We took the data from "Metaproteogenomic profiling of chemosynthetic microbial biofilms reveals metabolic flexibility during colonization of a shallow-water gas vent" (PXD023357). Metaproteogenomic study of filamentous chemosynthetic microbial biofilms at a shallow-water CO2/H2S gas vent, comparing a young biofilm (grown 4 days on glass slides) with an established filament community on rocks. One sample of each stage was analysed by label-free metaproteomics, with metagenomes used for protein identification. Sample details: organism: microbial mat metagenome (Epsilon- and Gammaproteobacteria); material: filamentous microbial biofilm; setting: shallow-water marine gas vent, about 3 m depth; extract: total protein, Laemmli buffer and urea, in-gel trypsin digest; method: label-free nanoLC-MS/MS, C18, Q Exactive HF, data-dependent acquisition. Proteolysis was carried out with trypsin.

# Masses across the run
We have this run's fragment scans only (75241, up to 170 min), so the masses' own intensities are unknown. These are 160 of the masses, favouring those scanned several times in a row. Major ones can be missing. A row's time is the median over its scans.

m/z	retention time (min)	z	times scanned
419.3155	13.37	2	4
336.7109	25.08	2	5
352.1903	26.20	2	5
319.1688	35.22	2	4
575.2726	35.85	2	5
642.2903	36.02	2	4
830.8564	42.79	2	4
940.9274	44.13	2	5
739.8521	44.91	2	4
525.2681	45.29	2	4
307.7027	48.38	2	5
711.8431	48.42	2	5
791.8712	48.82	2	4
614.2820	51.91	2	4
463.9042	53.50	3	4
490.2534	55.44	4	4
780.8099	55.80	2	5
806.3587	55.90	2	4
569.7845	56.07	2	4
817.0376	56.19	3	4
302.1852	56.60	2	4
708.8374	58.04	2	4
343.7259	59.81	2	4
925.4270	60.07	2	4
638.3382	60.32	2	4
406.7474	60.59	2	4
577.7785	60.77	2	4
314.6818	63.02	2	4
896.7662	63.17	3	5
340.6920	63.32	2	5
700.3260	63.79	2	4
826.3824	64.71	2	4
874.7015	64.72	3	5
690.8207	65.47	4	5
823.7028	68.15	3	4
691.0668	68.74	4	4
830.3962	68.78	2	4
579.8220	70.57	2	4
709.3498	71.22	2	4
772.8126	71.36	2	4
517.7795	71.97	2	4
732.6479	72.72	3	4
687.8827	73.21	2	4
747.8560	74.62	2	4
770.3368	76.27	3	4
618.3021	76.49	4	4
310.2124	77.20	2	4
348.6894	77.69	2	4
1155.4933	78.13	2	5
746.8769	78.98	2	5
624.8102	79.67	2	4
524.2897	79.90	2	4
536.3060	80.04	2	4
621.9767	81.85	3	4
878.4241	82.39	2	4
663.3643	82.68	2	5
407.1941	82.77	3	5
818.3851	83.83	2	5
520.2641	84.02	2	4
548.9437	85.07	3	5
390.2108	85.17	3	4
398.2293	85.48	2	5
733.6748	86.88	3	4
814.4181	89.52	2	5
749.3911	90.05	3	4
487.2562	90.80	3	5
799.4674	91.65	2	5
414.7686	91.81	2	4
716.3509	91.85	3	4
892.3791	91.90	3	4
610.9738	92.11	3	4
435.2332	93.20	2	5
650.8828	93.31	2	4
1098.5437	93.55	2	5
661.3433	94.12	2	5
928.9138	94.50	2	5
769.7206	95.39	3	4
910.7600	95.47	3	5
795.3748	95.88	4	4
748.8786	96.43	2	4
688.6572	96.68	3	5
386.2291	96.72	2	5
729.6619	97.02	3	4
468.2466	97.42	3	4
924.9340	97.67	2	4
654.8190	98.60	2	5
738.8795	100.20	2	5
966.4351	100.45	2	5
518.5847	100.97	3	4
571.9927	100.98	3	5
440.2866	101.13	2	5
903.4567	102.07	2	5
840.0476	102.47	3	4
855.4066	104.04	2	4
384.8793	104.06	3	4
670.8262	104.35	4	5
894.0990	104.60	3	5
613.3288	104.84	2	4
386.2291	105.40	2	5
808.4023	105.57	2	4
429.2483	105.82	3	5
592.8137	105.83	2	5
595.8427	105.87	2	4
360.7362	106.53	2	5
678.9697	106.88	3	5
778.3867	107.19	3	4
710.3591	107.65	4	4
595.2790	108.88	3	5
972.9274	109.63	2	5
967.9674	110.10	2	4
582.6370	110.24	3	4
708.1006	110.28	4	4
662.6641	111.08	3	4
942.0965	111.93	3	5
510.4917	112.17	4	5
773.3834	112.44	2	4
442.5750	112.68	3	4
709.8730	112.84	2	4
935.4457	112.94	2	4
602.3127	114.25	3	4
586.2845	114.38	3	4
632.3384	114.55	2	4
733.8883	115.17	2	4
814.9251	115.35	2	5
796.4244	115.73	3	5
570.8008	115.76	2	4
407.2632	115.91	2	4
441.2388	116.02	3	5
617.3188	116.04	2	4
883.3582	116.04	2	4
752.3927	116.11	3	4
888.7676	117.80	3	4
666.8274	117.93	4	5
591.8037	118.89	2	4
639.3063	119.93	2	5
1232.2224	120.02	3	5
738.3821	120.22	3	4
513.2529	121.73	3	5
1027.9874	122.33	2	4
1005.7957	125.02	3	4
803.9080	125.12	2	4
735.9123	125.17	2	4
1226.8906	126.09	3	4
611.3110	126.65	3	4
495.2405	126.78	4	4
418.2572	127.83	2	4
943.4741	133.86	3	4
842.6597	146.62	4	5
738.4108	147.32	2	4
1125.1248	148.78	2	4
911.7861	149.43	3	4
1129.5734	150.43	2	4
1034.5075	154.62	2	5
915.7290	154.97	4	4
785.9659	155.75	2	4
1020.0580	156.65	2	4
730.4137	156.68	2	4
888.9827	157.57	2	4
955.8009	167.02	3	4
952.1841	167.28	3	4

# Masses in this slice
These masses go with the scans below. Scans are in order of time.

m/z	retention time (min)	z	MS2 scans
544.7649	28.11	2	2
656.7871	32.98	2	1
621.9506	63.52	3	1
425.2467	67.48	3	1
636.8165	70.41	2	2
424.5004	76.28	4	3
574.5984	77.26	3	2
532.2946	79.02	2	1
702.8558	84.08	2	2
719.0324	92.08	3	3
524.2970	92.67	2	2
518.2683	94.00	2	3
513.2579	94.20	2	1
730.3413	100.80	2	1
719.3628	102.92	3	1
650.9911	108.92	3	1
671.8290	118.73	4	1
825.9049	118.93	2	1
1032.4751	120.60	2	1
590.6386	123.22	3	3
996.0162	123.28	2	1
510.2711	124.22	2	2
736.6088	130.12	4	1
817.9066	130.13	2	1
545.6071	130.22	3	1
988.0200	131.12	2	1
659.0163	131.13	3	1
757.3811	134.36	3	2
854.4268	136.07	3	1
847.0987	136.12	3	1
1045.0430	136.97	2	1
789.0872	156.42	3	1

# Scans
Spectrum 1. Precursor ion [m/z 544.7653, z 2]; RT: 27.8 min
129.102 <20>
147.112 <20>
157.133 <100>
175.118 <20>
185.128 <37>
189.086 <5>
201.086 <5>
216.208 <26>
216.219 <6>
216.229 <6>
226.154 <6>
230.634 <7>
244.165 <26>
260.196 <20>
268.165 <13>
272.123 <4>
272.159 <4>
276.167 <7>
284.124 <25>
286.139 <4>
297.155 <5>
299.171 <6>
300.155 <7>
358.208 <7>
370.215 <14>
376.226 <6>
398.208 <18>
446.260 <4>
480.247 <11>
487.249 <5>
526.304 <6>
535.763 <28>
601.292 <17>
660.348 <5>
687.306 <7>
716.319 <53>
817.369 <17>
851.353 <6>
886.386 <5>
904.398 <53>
Interpretation: ALSTN[Deamidated]NENPK
Match probability: 95%
Identified fragments:
129.102  y(1)-H2O
147.112  y(1)
157.133  a(2)
185.128  b(2)
189.086  int(ST)
226.154  y(2)-H2O
244.165  y(2)
272.159  b(3)
358.208  y(3)
487.249  y(4)
535.763  prec-H2O(2+)
601.292  y(5)
716.319  y(6)
817.369  y(7)
886.386  y(8)-H2O
904.398  y(8)

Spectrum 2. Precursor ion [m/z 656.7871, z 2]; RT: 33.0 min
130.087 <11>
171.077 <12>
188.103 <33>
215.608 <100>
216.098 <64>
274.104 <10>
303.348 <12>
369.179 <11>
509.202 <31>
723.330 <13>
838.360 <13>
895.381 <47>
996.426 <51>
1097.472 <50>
Interpretation: NTTTGDTLC[Carbamidomethyl]SDK
Match probability: 99%
Identified fragments:
130.087  y(1)-NH3
188.103  a(2)
216.098  b(2)
274.104  int(TGD)
509.202  y(4)
723.330  y(6)
838.360  y(7)
895.381  y(8)
996.426  y(9)
1097.472  y(10)

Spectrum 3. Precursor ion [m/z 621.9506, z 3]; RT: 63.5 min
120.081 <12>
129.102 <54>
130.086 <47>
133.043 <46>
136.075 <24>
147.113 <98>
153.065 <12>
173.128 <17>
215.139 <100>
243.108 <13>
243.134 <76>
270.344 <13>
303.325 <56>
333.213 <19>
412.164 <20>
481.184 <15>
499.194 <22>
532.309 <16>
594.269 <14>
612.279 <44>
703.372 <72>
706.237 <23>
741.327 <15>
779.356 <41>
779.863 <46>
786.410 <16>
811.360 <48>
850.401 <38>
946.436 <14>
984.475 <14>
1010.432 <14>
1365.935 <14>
Interpretation: IEPPGC[Carbamidomethyl]SLC[Carbamidomethyl]M[Oxidation]GNQASVK
Match probability: 99%
Identified fragments:
129.102  y(1)-H2O
130.086  y(1)-NH3
133.043  immonium C(cam)
147.113  y(1)
215.139  a(2)
243.108  int(NQ)
243.134  b(2)
333.213  y(3)
412.164  int(PPGC[Carbamidomethyl])
499.194  int(PPGC[Carbamidomethyl]S)
532.309  y(5)
612.279  int(PPGC[Carbamidomethyl]SL)
703.372  y(7)
741.327  b(7)
779.356  y(15)-CH4SO(2+)
779.863  y(15)-CH4SO(2+)+i
786.410  y(8)-CH4SO
811.360  y(15)(2+)
850.401  y(8)
946.436  y(9)-CH4SO
1010.432  y(9)

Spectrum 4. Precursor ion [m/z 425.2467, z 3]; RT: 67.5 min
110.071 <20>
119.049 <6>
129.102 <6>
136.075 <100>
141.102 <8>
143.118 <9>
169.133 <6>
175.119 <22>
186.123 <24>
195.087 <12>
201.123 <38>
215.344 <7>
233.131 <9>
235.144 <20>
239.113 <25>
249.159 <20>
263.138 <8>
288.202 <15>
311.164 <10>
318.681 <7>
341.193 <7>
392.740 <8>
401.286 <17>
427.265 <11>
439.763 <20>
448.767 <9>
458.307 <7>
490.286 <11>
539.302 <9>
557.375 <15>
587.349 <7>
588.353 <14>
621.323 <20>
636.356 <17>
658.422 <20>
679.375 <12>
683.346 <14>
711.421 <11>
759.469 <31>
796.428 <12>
Interpretation: YLTHTTGVILR
Match probability: 85%
Other possibilities: YITHTTGVILR (10%)
Identified fragments (best match):
110.071  immonium H
136.075  immonium Y
175.119  y(1)
239.113  int(TH)
249.159  a(2)
288.202  y(2)
401.286  y(3)
439.763  y(8)-H2O(2+)
448.767  y(8)(2+)
490.286  y(9)-H2O(2+)
557.375  y(5)
658.422  y(6)
759.469  y(7)

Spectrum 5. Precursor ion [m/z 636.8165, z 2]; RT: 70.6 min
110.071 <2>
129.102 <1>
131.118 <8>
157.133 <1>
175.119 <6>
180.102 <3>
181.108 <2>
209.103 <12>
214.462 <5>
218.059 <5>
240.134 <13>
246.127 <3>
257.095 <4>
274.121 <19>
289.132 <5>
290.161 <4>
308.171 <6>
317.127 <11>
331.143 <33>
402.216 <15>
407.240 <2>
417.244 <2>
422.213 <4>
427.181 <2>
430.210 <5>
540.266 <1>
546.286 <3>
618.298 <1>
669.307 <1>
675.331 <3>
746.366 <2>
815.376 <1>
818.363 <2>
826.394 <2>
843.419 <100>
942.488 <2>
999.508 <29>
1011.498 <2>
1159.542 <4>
Interpretation: IC[Carbamidomethyl]GVPAEQ[Deamidated]IER
Match probability: 99%
Identified fragments:
175.119  y(1)
218.059  int(C[Carbamidomethyl]G)
246.127  a(2)
274.121  b(2)
317.127  int(C[Carbamidomethyl]GV)
331.143  b(3)
402.216  a(4)
417.244  y(3)
422.213  y(7)(2+)
427.181  int(PAEQ[Deamidated])
430.210  b(4)
540.266  int(PAEQ[Deamidated]I)
546.286  y(4)
669.307  int(PAEQ[Deamidated]IE)
675.331  y(5)
746.366  y(6)
826.394  y(7)-NH3
843.419  y(7)
942.488  y(8)
999.508  y(9)
1159.542  y(10)

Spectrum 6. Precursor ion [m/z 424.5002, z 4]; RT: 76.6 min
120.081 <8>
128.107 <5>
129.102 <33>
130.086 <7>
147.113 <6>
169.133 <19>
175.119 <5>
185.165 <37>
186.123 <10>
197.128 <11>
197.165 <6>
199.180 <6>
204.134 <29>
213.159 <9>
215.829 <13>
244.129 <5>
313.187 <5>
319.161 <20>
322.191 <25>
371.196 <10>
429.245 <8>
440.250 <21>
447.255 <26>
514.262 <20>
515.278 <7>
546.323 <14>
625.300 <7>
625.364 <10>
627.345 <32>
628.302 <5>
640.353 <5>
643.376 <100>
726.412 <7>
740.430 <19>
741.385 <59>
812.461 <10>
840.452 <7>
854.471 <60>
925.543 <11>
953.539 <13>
Interpretation: VLIREDLNVPVKDGK
Match probability: 90%
Identified fragments:
129.102  y(1)-H2O
130.086  y(1)-NH3
147.113  y(1)
169.133  int(VP-CO)
185.165  a(2)
186.123  y(2)-H2O
197.128  int(VP)
204.134  y(2)
213.159  b(2)
244.129  int(KD)
313.187  y(6)-H2O(2+)
319.161  y(3)
322.191  y(6)(2+)
429.245  y(4)-H2O
440.250  int(PVKD)
447.255  y(4)
514.262  int(IRED)
546.323  y(5)
625.364  y(6)-H2O
643.376  y(6)
726.412  b(6)
925.543  a(8)
953.539  b(8)

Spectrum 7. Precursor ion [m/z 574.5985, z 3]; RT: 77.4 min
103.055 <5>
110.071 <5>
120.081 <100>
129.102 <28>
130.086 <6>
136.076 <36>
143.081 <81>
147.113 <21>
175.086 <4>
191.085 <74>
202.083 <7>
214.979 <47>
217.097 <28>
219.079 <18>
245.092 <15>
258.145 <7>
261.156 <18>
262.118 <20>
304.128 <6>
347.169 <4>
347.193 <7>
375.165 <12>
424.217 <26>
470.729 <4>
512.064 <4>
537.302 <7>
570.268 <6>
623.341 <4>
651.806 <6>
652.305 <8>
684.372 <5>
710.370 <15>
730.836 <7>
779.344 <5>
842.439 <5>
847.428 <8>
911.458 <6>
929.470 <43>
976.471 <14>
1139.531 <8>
Interpretation: FNSAYYEHSYLAEK
Match probability: 99%
Identified fragments:
110.071  immonium H
120.081  immonium F
129.102  y(1)-H2O
130.086  y(1)-NH3
136.076  immonium Y
147.113  y(1)
202.083  int(NS)
245.092  b(2)-NH3
258.145  y(2)-H2O
262.118  b(2)
347.193  y(3)
424.217  y(7)(2+)
570.268  y(9)(2+)
623.341  y(5)
651.806  y(10)(2+)
652.305  y(10)(2+)+i
710.370  y(6)
730.836  y(12)(2+)
779.344  b(13)-H2O(2+)
847.428  y(7)
976.471  y(8)
1139.531  y(9)
Probably mixed in: SMSGTFLYNK, charge 2, m/z 574.28; its peaks: b(2) 219.079, y(2) 261.156, y(4) 537.302, y(5) 684.372, y(7) 842.439, y(8) 929.470

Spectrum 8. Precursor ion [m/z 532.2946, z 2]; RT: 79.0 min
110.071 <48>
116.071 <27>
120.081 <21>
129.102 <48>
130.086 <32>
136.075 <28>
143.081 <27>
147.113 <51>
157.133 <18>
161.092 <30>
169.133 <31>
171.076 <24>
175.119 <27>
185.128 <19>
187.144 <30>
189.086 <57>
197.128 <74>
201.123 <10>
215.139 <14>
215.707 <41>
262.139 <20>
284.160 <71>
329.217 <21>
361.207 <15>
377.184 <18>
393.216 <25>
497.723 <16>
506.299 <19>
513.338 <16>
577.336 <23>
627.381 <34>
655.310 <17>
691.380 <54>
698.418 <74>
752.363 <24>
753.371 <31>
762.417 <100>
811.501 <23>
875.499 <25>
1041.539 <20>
Interpretation: STIANALM[Oxidation]VK
Match probability: 99%
Identified fragments:
129.102  y(1)-H2O
130.086  y(1)-NH3
147.113  y(1)
161.092  a(2)
171.076  b(2)-H2O
189.086  b(2)
284.160  b(3)-H2O
329.217  y(3)-CH4SO
393.216  y(3)
506.299  y(4)
513.338  y(5)-CH4SO
577.336  y(5)
627.381  y(6)-CH4SO
691.380  y(6)
698.418  y(7)-CH4SO
762.417  y(7)
811.501  y(8)-CH4SO
875.499  y(8)

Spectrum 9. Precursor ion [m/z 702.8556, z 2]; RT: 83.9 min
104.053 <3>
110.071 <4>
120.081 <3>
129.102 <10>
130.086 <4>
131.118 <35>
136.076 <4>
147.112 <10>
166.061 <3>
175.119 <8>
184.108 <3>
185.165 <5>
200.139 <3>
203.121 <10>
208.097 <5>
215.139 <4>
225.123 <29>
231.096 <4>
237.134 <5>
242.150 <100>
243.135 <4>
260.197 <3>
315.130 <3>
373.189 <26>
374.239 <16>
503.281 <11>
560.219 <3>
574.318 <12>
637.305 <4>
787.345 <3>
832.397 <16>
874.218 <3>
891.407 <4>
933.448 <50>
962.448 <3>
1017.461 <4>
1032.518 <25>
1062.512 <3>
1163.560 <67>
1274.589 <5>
Interpretation: LQMVTEEAENLK
Match probability: 99%
Identified fragments:
104.053  immonium M
129.102  y(1)-H2O
130.086  y(1)-NH3
147.112  y(1)
225.123  b(2)-NH3
231.096  int(TE)
242.150  b(2)
260.197  y(2)
315.130  int(AEN)
373.189  b(3)
374.239  y(3)
503.281  y(4)
574.318  y(5)
637.305  y(11)-H2O(2+)
832.397  y(7)
933.448  y(8)
1032.518  y(9)
1163.560  y(10)
1274.589  y(11)-NH3

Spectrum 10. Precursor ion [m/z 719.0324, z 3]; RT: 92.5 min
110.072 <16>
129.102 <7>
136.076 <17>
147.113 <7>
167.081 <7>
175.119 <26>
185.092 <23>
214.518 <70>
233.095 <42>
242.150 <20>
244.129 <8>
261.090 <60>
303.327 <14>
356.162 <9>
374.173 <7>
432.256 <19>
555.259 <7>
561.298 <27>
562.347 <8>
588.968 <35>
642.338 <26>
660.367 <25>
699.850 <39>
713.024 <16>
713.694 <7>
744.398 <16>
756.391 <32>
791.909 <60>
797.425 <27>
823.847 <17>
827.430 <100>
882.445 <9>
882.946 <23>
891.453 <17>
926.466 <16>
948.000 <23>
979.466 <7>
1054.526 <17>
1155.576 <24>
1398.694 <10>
Interpretation: EMLQAAIDKTQEHVEGTVR
Match probability: 99%
Identified fragments:
110.072  immonium H
175.119  y(1)
233.095  a(2)
242.150  int(LQ)
244.129  int(DK)
261.090  b(2)
356.162  b(3)-H2O
374.173  b(3)
432.256  y(4)
555.259  b(5)-H2O
561.298  y(5)
642.338  y(11)(2+)
660.367  y(6)
699.850  y(12)(2+)
713.024  prec-H2O(3+)
756.391  y(13)(2+)
791.909  y(14)(2+)
797.425  y(7)
827.430  y(15)(2+)
882.445  y(16)-H2O(2+)
882.946  y(16)-NH3(2+)
891.453  y(16)(2+)
926.466  y(8)
948.000  y(17)(2+)
1054.526  y(9)
1155.576  y(10)
1398.694  y(12)

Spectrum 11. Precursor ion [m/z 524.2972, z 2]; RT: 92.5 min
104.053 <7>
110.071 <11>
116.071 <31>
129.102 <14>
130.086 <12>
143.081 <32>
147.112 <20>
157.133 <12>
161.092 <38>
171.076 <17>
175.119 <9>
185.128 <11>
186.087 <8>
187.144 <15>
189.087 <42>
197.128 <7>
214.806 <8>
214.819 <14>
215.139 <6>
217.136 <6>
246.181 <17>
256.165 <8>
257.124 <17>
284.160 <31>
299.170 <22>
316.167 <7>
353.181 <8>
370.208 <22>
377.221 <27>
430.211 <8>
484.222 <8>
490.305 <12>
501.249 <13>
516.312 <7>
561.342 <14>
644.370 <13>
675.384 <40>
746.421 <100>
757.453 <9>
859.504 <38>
Compared with scan 8, the neutral mass is about 15.99 Da lighter. The peaks in common include that scan's b(2) and y(1). Shifted by that mass: scan 8's y(3) to 377.221, y(4) to 490.305, y(5) to 561.342, y(6) to 675.384, y(7) to 746.421.
Interpretation: STIANALMVK
Match probability: 99%
Identified fragments:
104.053  immonium M
129.102  y(1)-H2O
130.086  y(1)-NH3
147.112  y(1)
157.133  int(IA-CO)
161.092  a(2)
171.076  b(2)-H2O
185.128  int(IA)
186.087  int(AN)
187.144  int(TI-CO)
189.087  b(2)
197.128  int(TI-H2O)
215.139  int(TI)
246.181  y(2)
257.124  int(ANA)
284.160  b(3)-H2O
299.170  int(IAN)
316.167  int(ALM)
370.208  int(IANA)
377.221  y(3)
430.211  int(NALM)
490.305  y(4)
561.342  y(5)
675.384  y(6)
746.421  y(7)
859.504  y(8)

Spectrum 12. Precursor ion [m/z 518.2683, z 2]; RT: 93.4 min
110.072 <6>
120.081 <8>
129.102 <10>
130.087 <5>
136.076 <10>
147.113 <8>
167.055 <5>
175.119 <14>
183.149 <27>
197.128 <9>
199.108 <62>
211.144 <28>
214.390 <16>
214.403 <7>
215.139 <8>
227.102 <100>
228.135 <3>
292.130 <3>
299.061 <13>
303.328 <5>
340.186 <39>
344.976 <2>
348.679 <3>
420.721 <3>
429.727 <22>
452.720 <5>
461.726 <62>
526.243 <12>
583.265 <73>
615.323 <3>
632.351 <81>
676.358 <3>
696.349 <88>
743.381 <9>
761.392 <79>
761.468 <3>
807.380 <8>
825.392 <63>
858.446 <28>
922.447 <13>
Interpretation: LPELGGM[Oxidation]FR
Match probability: 99%
Identified fragments:
120.081  immonium F
175.119  y(1)
183.149  a(2)
199.108  int(PE-CO)
211.144  b(2)
227.102  int(PE)
228.135  int(LGG)
340.186  b(3)
348.679  y(6)(2+)
429.727  y(8)-CH4SO(2+)
452.720  y(8)-H2O(2+)
461.726  y(8)(2+)
526.243  y(4)
583.265  y(5)
632.351  y(6)-CH4SO
696.349  y(6)
761.392  y(7)-CH4SO
807.380  y(7)-H2O
825.392  y(7)
858.446  y(8)-CH4SO
922.447  y(8)

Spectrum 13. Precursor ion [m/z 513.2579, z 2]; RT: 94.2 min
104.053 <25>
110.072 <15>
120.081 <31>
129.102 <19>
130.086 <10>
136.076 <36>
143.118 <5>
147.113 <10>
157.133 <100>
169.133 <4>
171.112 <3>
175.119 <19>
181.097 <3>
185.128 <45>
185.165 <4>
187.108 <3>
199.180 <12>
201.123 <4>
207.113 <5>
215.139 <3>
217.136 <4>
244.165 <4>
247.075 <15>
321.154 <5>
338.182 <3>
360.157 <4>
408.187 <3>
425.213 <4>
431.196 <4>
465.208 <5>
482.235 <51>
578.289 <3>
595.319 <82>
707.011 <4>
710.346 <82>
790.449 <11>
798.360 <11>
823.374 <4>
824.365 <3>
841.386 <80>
Interpretation: ALMDLGSYR
Match probability: 99%
Identified fragments:
104.053  immonium M
136.076  immonium Y
143.118  int(LG-CO)
157.133  a(2)
171.112  int(LG)
175.119  y(1)
185.128  b(2)
247.075  int(MD)
321.154  y(2)-NH3
338.182  y(2)
360.157  int(LMD)
408.187  y(3)-NH3
425.213  y(3)
431.196  b(4)
465.208  y(4)-NH3
482.235  y(4)
578.289  y(5)-NH3
595.319  y(5)
710.346  y(6)
823.374  y(7)-H2O
824.365  y(7)-NH3
841.386  y(7)

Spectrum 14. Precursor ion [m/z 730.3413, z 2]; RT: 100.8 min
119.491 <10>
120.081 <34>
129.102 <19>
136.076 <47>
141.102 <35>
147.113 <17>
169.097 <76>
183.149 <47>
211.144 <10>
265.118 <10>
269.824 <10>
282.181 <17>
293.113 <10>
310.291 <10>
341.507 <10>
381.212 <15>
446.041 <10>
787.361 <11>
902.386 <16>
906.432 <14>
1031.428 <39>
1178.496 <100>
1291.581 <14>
Interpretation: APIFEDYNEYAK
Match probability: 99%
Identified fragments:
120.081  immonium F
129.102  y(1)-H2O
136.076  immonium Y
141.102  a(2)
147.113  y(1)
169.097  b(2)
183.149  int(PI-CO)
211.144  int(PI)
265.118  int(EY-CO)
282.181  b(3)
293.113  int(EY)
381.212  y(3)
787.361  y(6)
902.386  y(7)
1031.428  y(8)
1178.496  y(9)
1291.581  y(10)

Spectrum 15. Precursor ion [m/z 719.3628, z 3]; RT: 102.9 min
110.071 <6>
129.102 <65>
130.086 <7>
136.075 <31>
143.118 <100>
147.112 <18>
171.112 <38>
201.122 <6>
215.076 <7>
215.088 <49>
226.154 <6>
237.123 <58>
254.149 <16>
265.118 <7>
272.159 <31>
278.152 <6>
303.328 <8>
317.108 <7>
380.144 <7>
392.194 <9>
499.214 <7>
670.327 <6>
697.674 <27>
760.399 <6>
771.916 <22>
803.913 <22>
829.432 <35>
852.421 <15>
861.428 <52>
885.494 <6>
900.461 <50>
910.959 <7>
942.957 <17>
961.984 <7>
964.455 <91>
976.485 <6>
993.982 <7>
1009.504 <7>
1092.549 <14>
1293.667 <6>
Interpretation: GLTYDSGGLSLKPGTAM[Oxidation]VNMK
Match probability: 98%
Identified fragments:
129.102  y(1)-H2O
130.086  y(1)-NH3
136.075  immonium Y
143.118  a(2)
147.112  y(1)
171.112  b(2)
201.122  int(LS)
226.154  int(KP)
237.123  int(TY-CO)
254.149  b(3)-H2O
265.118  int(TY)
272.159  b(3)
278.152  y(2)
317.108  int(DSGG)
380.144  int(TYD)
392.194  y(3)
760.399  y(15)(2+)
771.916  y(16)-CH4SO(2+)
803.913  y(16)(2+)
829.432  y(17)-CH4SO(2+)
852.421  y(17)-H2O(2+)
861.428  y(17)(2+)
900.461  y(9)-CH4SO
910.959  y(18)-CH4SO(2+)
942.957  y(18)(2+)
964.455  y(9)
1092.549  y(10)

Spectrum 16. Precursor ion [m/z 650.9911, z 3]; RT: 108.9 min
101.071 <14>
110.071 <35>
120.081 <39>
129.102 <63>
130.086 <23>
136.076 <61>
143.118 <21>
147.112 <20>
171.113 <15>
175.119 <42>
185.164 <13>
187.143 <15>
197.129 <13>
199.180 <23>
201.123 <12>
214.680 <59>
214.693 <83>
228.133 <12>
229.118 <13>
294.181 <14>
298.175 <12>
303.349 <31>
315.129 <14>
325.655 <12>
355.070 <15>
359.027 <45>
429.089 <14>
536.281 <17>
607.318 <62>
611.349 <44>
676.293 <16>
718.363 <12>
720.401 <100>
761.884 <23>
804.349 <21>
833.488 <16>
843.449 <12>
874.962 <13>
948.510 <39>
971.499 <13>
Interpretation: GDKDM[Oxidation]IQAQDILANQFK
Match probability: 99%
Identified fragments:
101.071  immonium Q
120.081  immonium F
129.102  y(1)-H2O
130.086  y(1)-NH3
147.112  y(1)
294.181  y(2)
315.129  int(AQD)
536.281  y(4)
607.318  y(5)
676.293  b(6)
720.401  y(6)
804.349  b(7)
833.488  y(7)
948.510  y(8)

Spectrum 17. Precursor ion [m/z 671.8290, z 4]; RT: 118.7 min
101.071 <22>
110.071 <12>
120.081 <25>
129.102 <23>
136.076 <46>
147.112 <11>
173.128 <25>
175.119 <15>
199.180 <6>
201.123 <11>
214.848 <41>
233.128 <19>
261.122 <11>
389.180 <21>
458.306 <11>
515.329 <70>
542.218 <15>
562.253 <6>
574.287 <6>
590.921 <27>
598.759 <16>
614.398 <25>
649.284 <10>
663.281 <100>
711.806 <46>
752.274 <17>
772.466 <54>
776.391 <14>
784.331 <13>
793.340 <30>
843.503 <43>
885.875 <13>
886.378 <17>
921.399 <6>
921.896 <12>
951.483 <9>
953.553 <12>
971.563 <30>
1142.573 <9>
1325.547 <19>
Interpretation: M[Oxidation]ESHNHPSFIEPYQGAATGVGGILR
Match probability: 90%
Identified fragments:
101.071  immonium Q
110.071  immonium H
120.081  immonium F
136.076  immonium Y
175.119  y(1)
233.128  int(PY-CO)
261.122  int(PY)
389.180  int(PYQ)
458.306  y(4)
515.329  y(5)
542.218  b(9)(2+)
574.287  int(PSFIE)
590.921  b(15)(3+)
598.759  b(10)(2+)
614.398  y(6)
663.281  b(11)(2+)
711.806  b(12)(2+)
752.274  b(6)
772.466  y(8)
784.331  b(13)-H2O(2+)
793.340  b(13)(2+)
843.503  y(9)
885.875  b(15)(2+)
886.378  b(15)(2+)+i
921.399  b(16)(2+)
921.896  b(16)(2+)+i
953.553  y(11)-H2O
971.563  y(11)
1325.547  b(11)

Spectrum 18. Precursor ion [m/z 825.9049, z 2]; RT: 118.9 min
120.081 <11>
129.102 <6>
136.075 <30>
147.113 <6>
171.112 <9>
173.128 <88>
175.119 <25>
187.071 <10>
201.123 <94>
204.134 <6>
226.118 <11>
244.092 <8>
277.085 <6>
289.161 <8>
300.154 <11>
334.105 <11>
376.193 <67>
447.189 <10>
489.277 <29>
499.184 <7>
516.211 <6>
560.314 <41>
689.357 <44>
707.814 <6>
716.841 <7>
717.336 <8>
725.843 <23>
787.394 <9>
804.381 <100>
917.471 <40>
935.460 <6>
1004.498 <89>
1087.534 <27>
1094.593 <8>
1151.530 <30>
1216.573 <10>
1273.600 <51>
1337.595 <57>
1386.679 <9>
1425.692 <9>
Interpretation: SILGEM[Oxidation]SLDEALSNR
Match probability: 99%
Identified fragments:
171.112  int(LG)
173.128  a(2)
175.119  y(1)
187.071  int(GE)
201.123  b(2)
277.085  int(EM[Oxidation])
289.161  y(2)
300.154  int(LGE)
334.105  int(GEM[Oxidation])
376.193  y(3)
447.189  int(LGEM[Oxidation])
489.277  y(4)
560.314  y(5)
689.357  y(6)
716.841  y(13)-H2O(2+)
717.336  y(13)-NH3(2+)
725.843  y(13)(2+)
804.381  y(7)
917.471  y(8)
1004.498  y(9)
1087.534  y(10)-CH4SO
1151.530  y(10)
1216.573  y(11)-CH4SO
1273.600  y(12)-CH4SO
1337.595  y(12)
1386.679  y(13)-CH4SO

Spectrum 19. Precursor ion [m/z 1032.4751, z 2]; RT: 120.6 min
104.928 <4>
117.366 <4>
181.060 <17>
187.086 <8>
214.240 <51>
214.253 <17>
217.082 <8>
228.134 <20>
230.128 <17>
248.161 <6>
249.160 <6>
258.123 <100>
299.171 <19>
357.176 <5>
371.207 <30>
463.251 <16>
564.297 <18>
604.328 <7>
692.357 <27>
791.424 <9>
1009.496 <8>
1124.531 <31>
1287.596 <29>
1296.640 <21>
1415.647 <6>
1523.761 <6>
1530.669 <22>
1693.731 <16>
Interpretation: AWIYDQYDSMVQTNTTK
Match probability: 99%
Identified fragments:
228.134  int(VQ)
230.128  a(2)
248.161  y(2)
258.123  b(2)
371.207  b(3)
463.251  y(4)
564.297  y(5)
692.357  y(6)
791.424  y(7)
1009.496  y(9)
1124.531  y(10)
1287.596  y(11)
1415.647  y(12)
1530.669  y(13)
1693.731  y(14)

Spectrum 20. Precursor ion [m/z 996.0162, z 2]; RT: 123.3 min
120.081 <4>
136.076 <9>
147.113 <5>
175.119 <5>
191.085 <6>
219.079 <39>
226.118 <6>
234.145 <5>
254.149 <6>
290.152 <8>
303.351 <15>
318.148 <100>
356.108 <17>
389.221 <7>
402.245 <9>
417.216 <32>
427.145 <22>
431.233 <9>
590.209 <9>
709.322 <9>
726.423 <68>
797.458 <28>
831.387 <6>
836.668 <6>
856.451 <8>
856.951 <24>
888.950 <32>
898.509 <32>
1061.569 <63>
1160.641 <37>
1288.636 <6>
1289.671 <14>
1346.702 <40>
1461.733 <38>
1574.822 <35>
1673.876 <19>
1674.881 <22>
Interpretation: M[Oxidation]AVVLDGEVYTAPNIVQR
Match probability: 99%
Identified fragments:
136.076  immonium Y
175.119  y(1)
191.085  a(2)
219.079  b(2)
254.149  b(3)-CH4SO
290.152  a(3)
318.148  b(3)
389.221  a(4)
402.245  y(3)
417.216  b(4)
726.423  y(6)
797.458  y(7)
831.387  b(8)
898.509  y(8)
1061.569  y(9)
1160.641  y(10)
1289.671  y(11)
1346.702  y(12)
1461.733  y(13)
1574.822  y(14)
1673.876  y(15)
1674.881  y(15)+i

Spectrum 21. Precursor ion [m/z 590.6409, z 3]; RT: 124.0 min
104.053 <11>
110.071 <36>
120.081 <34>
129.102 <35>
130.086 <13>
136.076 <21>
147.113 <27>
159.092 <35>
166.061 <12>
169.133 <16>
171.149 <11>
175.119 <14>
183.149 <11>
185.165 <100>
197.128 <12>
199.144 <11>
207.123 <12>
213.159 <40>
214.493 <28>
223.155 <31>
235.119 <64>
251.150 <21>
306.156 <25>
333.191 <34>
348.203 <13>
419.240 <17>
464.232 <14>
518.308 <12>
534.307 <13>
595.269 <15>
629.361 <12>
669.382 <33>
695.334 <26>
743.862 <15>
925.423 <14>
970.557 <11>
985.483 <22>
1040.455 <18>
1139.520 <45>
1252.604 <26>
Interpretation: VLAPHIVDTTQMMWK
Match probability: 99%
Identified fragments:
104.053  immonium M
110.071  immonium H
129.102  y(1)-H2O
130.086  y(1)-NH3
147.113  y(1)
159.092  immonium W
185.165  a(2)
207.123  int(PH-CO)
213.159  b(2)
223.155  int(HI-CO)
235.119  int(PH)
251.150  int(HI)
306.156  int(APH)
333.191  y(2)
348.203  int(PHI)
419.240  int(LAPH)
464.232  y(3)
518.308  b(5)
595.269  y(4)
695.334  y(11)(2+)
743.862  y(12)(2+)
925.423  y(7)
1040.455  y(8)
1139.520  y(9)
1252.604  y(10)

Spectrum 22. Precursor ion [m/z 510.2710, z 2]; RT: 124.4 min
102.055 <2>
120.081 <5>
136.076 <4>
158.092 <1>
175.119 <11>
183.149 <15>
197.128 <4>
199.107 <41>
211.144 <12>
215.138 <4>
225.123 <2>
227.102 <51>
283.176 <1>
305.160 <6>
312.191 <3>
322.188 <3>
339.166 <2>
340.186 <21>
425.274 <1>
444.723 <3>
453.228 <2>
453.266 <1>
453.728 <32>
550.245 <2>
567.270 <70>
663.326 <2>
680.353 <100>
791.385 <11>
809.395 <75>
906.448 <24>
Relative to scan 12, this peptide measures about 15.99 Da lighter. Recurring here: scan 12's b(2), b(3) and y(1). Shifted by that mass, divided by the ion's charge: scan 12's y(5) to 567.270, y(6) to 680.353, y(7) to 809.395, y(8) to 906.448, y(8)(2+) to 453.728.
Interpretation: LPELGGMFR
Match probability: 99%
Identified fragments:
102.055  immonium E
120.081  immonium F
158.092  y(1)-NH3
175.119  y(1)
183.149  a(2)
199.107  int(PE-CO)
211.144  b(2)
227.102  int(PE)
305.160  y(2)-NH3
312.191  a(3)
322.188  y(2)
340.186  b(3)
425.274  a(4)
444.723  y(8)-H2O(2+)
453.228  y(3)
453.266  b(4)
453.728  y(8)(2+)
550.245  y(5)-NH3
567.270  y(5)
663.326  y(6)-NH3
680.353  y(6)
791.385  y(7)-H2O
809.395  y(7)
906.448  y(8)

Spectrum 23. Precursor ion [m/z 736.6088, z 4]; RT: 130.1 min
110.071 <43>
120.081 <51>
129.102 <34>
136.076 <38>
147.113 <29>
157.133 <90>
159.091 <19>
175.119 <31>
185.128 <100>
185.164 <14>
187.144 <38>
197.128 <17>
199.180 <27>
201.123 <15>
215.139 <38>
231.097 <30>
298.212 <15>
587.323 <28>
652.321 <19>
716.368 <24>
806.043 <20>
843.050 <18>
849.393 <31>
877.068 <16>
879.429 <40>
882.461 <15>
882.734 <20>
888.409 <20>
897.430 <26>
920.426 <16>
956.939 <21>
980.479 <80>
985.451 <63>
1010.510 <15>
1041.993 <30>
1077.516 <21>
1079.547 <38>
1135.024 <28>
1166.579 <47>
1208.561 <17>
Interpretation: LALTEFEAIGHEVDDHSVTYENVQAR
Match probability: 90%
Identified fragments:
110.071  immonium H
120.081  immonium F
136.076  immonium Y
157.133  a(2)
175.119  y(1)
185.128  b(2)
187.144  int(LT-CO)
197.128  int(LT-H2O)
201.123  int(VT)
215.139  int(LT)
231.097  int(TE)
298.212  b(3)
587.323  y(5)
652.321  y(11)(2+)
716.368  y(6)
806.043  y(21)(3+)
879.429  y(7)
882.734  y(23)(3+)
920.426  y(24)(3+)
980.479  y(8)
1079.547  y(9)
1135.024  y(20)(2+)
1166.579  y(10)
1208.561  y(21)(2+)

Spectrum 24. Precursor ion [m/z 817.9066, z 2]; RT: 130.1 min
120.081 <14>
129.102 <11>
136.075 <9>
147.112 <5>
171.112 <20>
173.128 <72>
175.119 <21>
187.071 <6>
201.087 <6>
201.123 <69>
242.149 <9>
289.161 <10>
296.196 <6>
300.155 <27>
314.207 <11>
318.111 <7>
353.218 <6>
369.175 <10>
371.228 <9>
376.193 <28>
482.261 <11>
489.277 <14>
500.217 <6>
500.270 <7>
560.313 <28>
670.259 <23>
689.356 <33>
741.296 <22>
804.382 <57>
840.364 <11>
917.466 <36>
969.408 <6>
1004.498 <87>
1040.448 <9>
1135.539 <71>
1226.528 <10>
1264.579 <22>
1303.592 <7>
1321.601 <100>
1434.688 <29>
Compared with scan 18, the neutral mass is about 16.00 Da lighter. The peaks in common include scan 18's y(2), y(3), y(4), y(5), y(6), y(7), y(8) and y(9). Shifted by that mass: that scan's y(10) to 1135.539, y(12) to 1321.601.
Interpretation: SILGEMSLDEALSNR
Match probability: 99%
Identified fragments:
171.112  int(LG)
173.128  a(2)
175.119  y(1)
187.071  int(GE)
201.087  int(EA)
201.123  b(2)
289.161  y(2)
296.196  b(3)-H2O
300.155  int(LGE)
314.207  b(3)
318.111  int(GEM)
353.218  b(4)-H2O
371.228  b(4)
376.193  y(3)
482.261  b(5)-H2O
489.277  y(4)
500.270  b(5)
560.313  y(5)
689.356  y(6)
804.382  y(7)
917.466  y(8)
1004.498  y(9)
1135.539  y(10)
1264.579  y(11)
1303.592  y(12)-H2O
1321.601  y(12)
1434.688  y(13)

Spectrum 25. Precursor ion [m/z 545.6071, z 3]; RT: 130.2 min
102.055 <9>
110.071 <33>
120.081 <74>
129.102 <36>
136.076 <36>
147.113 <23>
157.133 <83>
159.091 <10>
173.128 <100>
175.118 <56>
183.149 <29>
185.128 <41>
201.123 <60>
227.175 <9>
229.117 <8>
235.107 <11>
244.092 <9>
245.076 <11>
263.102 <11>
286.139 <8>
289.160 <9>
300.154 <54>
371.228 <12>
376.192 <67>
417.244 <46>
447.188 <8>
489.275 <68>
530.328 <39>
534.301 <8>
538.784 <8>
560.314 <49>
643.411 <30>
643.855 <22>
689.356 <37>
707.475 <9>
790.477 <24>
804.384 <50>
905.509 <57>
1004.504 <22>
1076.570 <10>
Same neutral mass as scan 24, in a different charge state and at about the same time. Recurring here: that scan's y(1), y(2), y(3), y(4), y(5), y(6), y(7) and y(9).
Interpretation: SILGEMSLDEALSNR
Match probability: 99%
Identified fragments:
102.055  immonium E
157.133  int(AL-CO)
173.128  a(2)
175.118  y(1)
185.128  int(AL)
201.123  b(2)
227.175  int(IL)
229.117  int(LD)
245.076  int(DE)
289.160  y(2)
300.154  int(LGE)
371.228  b(4)
376.192  y(3)
447.188  int(MSLD)
489.275  y(4)
560.314  y(5)
689.356  y(6)
804.384  y(7)
1004.504  y(9)

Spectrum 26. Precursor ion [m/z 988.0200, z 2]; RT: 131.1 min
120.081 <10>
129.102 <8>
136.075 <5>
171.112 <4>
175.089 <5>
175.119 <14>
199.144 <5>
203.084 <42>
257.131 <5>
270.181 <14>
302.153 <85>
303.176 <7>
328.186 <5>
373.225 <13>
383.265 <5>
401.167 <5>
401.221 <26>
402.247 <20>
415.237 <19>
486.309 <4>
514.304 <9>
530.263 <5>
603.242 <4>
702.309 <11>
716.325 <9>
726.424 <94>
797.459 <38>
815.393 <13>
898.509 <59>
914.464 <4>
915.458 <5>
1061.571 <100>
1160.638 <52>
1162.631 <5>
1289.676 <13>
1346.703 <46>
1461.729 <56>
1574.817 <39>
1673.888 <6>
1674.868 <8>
Compared with scan 20, the neutral mass is about 15.99 Da lighter. Recurring here: that scan's y(8), y(9), y(10), y(11), y(12), y(13), y(14) and y(15). Moved by the same mass: that scan's b(2) to 203.084, b(3) to 302.153, b(4) to 401.221, b(8) to 815.393.
Interpretation: MAVVLDGEVYTAPNIVQR
Match probability: 99%
Identified fragments:
136.075  immonium Y
171.112  int(AV)
175.089  a(2)
175.119  y(1)
199.144  int(VV)
203.084  b(2)
270.181  int(AVV)
302.153  b(3)
303.176  y(2)
328.186  int(VLD)
373.225  a(4)
383.265  int(AVVL)
401.167  int(DGEV)
401.221  b(4)
402.247  y(3)
486.309  a(5)
514.304  b(5)
726.424  y(6)
797.459  y(7)
815.393  b(8)
898.509  y(8)
914.464  b(9)
1061.571  y(9)
1160.638  y(10)
1289.676  y(11)
1346.703  y(12)
1461.729  y(13)
1574.817  y(14)
1673.888  y(15)

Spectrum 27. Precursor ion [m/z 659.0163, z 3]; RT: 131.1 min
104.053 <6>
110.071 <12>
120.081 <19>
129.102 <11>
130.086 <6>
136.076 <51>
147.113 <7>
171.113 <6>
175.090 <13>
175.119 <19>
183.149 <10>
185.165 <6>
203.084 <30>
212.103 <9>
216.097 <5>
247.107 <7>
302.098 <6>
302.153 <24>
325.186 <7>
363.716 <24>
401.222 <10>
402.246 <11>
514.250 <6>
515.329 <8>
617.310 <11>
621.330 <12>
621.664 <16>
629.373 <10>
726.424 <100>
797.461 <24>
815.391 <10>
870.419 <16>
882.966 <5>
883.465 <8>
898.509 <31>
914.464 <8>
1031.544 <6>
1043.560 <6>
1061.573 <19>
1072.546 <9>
Same neutral mass as scan 26, in a different charge state and at about the same time. Recurring here: scan 26's b(8), b(9), y(1), y(3), y(6), y(7), y(8) and y(9).
Interpretation: MAVVLDGEVYTAPNIVQR
Match probability: 99%
Identified fragments:
104.053  immonium M
136.076  immonium Y
171.113  int(AV)
175.090  a(2)
175.119  y(1)
203.084  b(2)
212.103  int(PN)
302.098  int(DGE)
302.153  b(3)
325.186  int(PNI)
363.716  y(6)(2+)
401.222  b(4)
402.246  y(3)
515.329  y(4)
629.373  y(5)
726.424  y(6)
797.461  y(7)
815.391  b(8)
898.509  y(8)
914.464  b(9)
1043.560  y(9)-H2O
1061.573  y(9)

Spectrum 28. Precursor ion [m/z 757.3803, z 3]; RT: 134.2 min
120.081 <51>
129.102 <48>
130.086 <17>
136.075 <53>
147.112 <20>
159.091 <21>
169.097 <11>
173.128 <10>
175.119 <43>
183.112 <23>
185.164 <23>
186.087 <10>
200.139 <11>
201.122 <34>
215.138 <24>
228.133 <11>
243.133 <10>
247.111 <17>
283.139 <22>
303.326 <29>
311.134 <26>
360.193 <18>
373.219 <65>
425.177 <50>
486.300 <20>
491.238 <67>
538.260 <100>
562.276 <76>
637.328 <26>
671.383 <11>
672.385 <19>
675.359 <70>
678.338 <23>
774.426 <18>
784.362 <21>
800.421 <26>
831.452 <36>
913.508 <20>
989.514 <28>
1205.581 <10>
Interpretation: [Gln->pyro-Glu]-QGAANIVM[Oxidation]LPASDGTGIIAGGAMR
Match probability: 90%
Identified fragments:
169.097  int(PA)
175.119  y(1)
186.087  int(AN)
200.139  int(NI-CO)
228.133  int(NI)
247.111  int(VM[Oxidation])
283.139  a(4)
311.134  b(4)
360.193  int(IVM[Oxidation])
425.177  b(5)
491.238  y(5)
538.260  b(6)
562.276  y(6)
637.328  b(7)
675.359  y(7)
678.338  y(15)-H2O(2+)
784.362  b(8)
1205.581  y(13)

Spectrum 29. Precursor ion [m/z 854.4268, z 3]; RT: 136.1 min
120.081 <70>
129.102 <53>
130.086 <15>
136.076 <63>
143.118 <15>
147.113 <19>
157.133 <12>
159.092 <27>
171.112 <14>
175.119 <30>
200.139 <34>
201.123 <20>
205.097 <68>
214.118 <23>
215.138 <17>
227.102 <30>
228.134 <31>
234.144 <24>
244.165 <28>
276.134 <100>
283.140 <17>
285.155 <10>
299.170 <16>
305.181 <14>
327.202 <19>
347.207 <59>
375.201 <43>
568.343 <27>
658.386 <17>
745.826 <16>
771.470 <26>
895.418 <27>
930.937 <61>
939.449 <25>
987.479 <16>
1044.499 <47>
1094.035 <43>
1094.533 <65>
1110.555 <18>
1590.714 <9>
Interpretation: FGAVVNIASIVGETGNAGQTNYAASK and a sodium ion in place of a proton (+21.982 Da), position not fixed by the fragments
Match probability: 40%
Identified fragments:
120.081  immonium F
129.102  y(1)-H2O
130.086  y(1)-NH3
136.076  immonium Y
143.118  int(AV-CO)
147.113  y(1)
171.112  int(AV)
200.139  int(NI-CO)
201.123  int(SI)
205.097  b(2)
214.118  int(VN)
228.134  int(NI)
234.144  y(2)
276.134  b(3)
299.170  int(NIA)
305.181  y(3)
327.202  int(VNI)
347.207  a(4)
375.201  b(4)
745.826  y(15)(2+)
895.418  y(18)(2+)
930.937  y(19)(2+)
939.449  y(9)
987.479  y(20)(2+)
1044.499  y(21)(2+)
1094.035  y(22)(2+)
1094.533  y(22)(2+)+i

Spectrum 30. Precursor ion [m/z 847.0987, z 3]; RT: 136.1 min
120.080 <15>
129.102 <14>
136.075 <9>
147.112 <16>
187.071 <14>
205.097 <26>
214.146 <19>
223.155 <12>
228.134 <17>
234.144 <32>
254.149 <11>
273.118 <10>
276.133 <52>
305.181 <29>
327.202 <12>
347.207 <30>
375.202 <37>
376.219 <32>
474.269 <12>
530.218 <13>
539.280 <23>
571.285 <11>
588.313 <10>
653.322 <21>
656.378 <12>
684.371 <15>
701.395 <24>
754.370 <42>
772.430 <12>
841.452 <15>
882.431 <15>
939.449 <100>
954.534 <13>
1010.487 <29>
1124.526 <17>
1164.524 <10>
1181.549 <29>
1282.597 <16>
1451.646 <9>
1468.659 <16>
Interpretation: FGAVVNIASIVGETGNAGQTNYAASK
Match probability: 99%
Identified fragments:
120.080  immonium F
129.102  y(1)-H2O
136.075  immonium Y
147.112  y(1)
187.071  int(GE)
205.097  b(2)
228.134  int(NI)
234.144  y(2)
273.118  int(TGN)
276.133  b(3)
305.181  y(3)
327.202  int(VNI)
347.207  a(4)
375.202  b(4)
376.219  y(4)
474.269  b(5)
539.280  y(5)
571.285  b(6)-NH3
588.313  b(6)
653.322  y(6)
684.371  b(7)-NH3
701.395  b(7)
754.370  y(7)
772.430  b(8)
841.452  b(9)-H2O
882.431  y(8)
939.449  y(9)
954.534  b(10)-H2O
1010.487  y(10)
1124.526  y(11)
1164.524  y(12)-NH3
1181.549  y(12)
1282.597  y(13)
1451.646  y(15)-NH3
1468.659  y(15)

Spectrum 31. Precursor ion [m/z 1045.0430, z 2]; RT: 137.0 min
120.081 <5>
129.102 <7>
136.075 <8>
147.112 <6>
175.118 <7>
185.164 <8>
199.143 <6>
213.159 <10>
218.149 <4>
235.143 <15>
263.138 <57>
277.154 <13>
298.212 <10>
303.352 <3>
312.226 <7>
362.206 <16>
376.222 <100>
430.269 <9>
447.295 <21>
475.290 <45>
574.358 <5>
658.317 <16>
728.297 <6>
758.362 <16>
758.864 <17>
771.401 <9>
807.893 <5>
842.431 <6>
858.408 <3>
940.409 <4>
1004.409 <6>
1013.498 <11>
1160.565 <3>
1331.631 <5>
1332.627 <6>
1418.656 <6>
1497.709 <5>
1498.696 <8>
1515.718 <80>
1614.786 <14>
Interpretation: VYLVVPSGNFGNALGGYYAK
Match probability: 99%
Identified fragments:
120.081  immonium F
129.102  y(1)-H2O
136.075  immonium Y
147.112  y(1)
185.164  int(LV-CO)
199.143  int(VV)
213.159  int(LV)
218.149  y(2)
235.143  a(2)
263.138  b(2)
277.154  int(YL)
312.226  int(LVV)
376.222  b(3)
447.295  a(4)
475.290  b(4)
574.358  b(5)
658.317  y(6)
758.362  y(15)(2+)
758.864  y(15)(2+)+i
771.401  y(7)
807.893  y(16)(2+)
842.431  y(8)
1013.498  y(10)
1160.565  y(11)
1331.631  y(13)
1332.627  y(13)+i
1418.656  y(14)
1497.709  y(15)-H2O
1498.696  y(15)-NH3
1515.718  y(15)
1614.786  y(16)

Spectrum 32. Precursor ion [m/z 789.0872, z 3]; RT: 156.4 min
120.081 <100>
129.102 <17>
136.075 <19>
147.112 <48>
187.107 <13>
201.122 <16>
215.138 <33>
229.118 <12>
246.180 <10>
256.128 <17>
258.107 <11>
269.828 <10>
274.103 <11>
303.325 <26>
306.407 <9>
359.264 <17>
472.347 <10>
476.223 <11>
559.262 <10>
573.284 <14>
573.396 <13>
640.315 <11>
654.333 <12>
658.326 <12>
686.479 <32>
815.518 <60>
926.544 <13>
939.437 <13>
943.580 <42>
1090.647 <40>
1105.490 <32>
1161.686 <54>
Interpretation: not identified

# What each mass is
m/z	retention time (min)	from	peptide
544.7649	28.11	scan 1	ALSTN[Deamidated]NENPK
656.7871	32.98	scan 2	NTTTGDTLC[Carbamidomethyl]SDK
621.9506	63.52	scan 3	IEPPGC[Carbamidomethyl]SLC[Carbamidomethyl]M[Oxidation]GNQASVK
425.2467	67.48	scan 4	YLTHTTGVILR
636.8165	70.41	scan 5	IC[Carbamidomethyl]GVPAEQ[Deamidated]IER
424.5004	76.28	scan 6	VLIREDLNVPVKDGK
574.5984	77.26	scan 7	FNSAYYEHSYLAEK
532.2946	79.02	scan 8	STIANALM[Oxidation]VK
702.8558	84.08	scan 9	LQMVTEEAENLK
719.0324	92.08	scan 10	EMLQAAIDKTQEHVEGTVR
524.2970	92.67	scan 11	STIANALMVK
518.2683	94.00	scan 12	LPELGGM[Oxidation]FR
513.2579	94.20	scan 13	ALMDLGSYR
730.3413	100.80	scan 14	APIFEDYNEYAK
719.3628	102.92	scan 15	GLTYDSGGLSLKPGTAM[Oxidation]VNMK
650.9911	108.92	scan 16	GDKDM[Oxidation]IQAQDILANQFK
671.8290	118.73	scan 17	M[Oxidation]ESHNHPSFIEPYQGAATGVGGILR
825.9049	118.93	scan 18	SILGEM[Oxidation]SLDEALSNR
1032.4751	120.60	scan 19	AWIYDQYDSMVQTNTTK
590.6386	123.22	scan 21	VLAPHIVDTTQMMWK
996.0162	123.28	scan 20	M[Oxidation]AVVLDGEVYTAPNIVQR
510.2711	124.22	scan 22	LPELGGMFR
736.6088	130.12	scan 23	LALTEFEAIGHEVDDHSVTYENVQAR
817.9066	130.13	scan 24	SILGEMSLDEALSNR
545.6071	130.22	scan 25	SILGEMSLDEALSNR
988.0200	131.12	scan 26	MAVVLDGEVYTAPNIVQR
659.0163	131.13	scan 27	MAVVLDGEVYTAPNIVQR
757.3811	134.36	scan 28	[Gln->pyro-Glu]-QGAANIVM[Oxidation]LPASDGTGIIAGGAMR
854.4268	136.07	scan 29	FGAVVNIASIVGETGNAGQTNYAASK with a sodium ion in place of a proton (+21.982 Da) (unlocalised) (only a guess)
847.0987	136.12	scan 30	FGAVVNIASIVGETGNAGQTNYAASK
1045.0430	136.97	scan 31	VYLVVPSGNFGNALGGYYAK
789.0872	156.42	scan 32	not assigned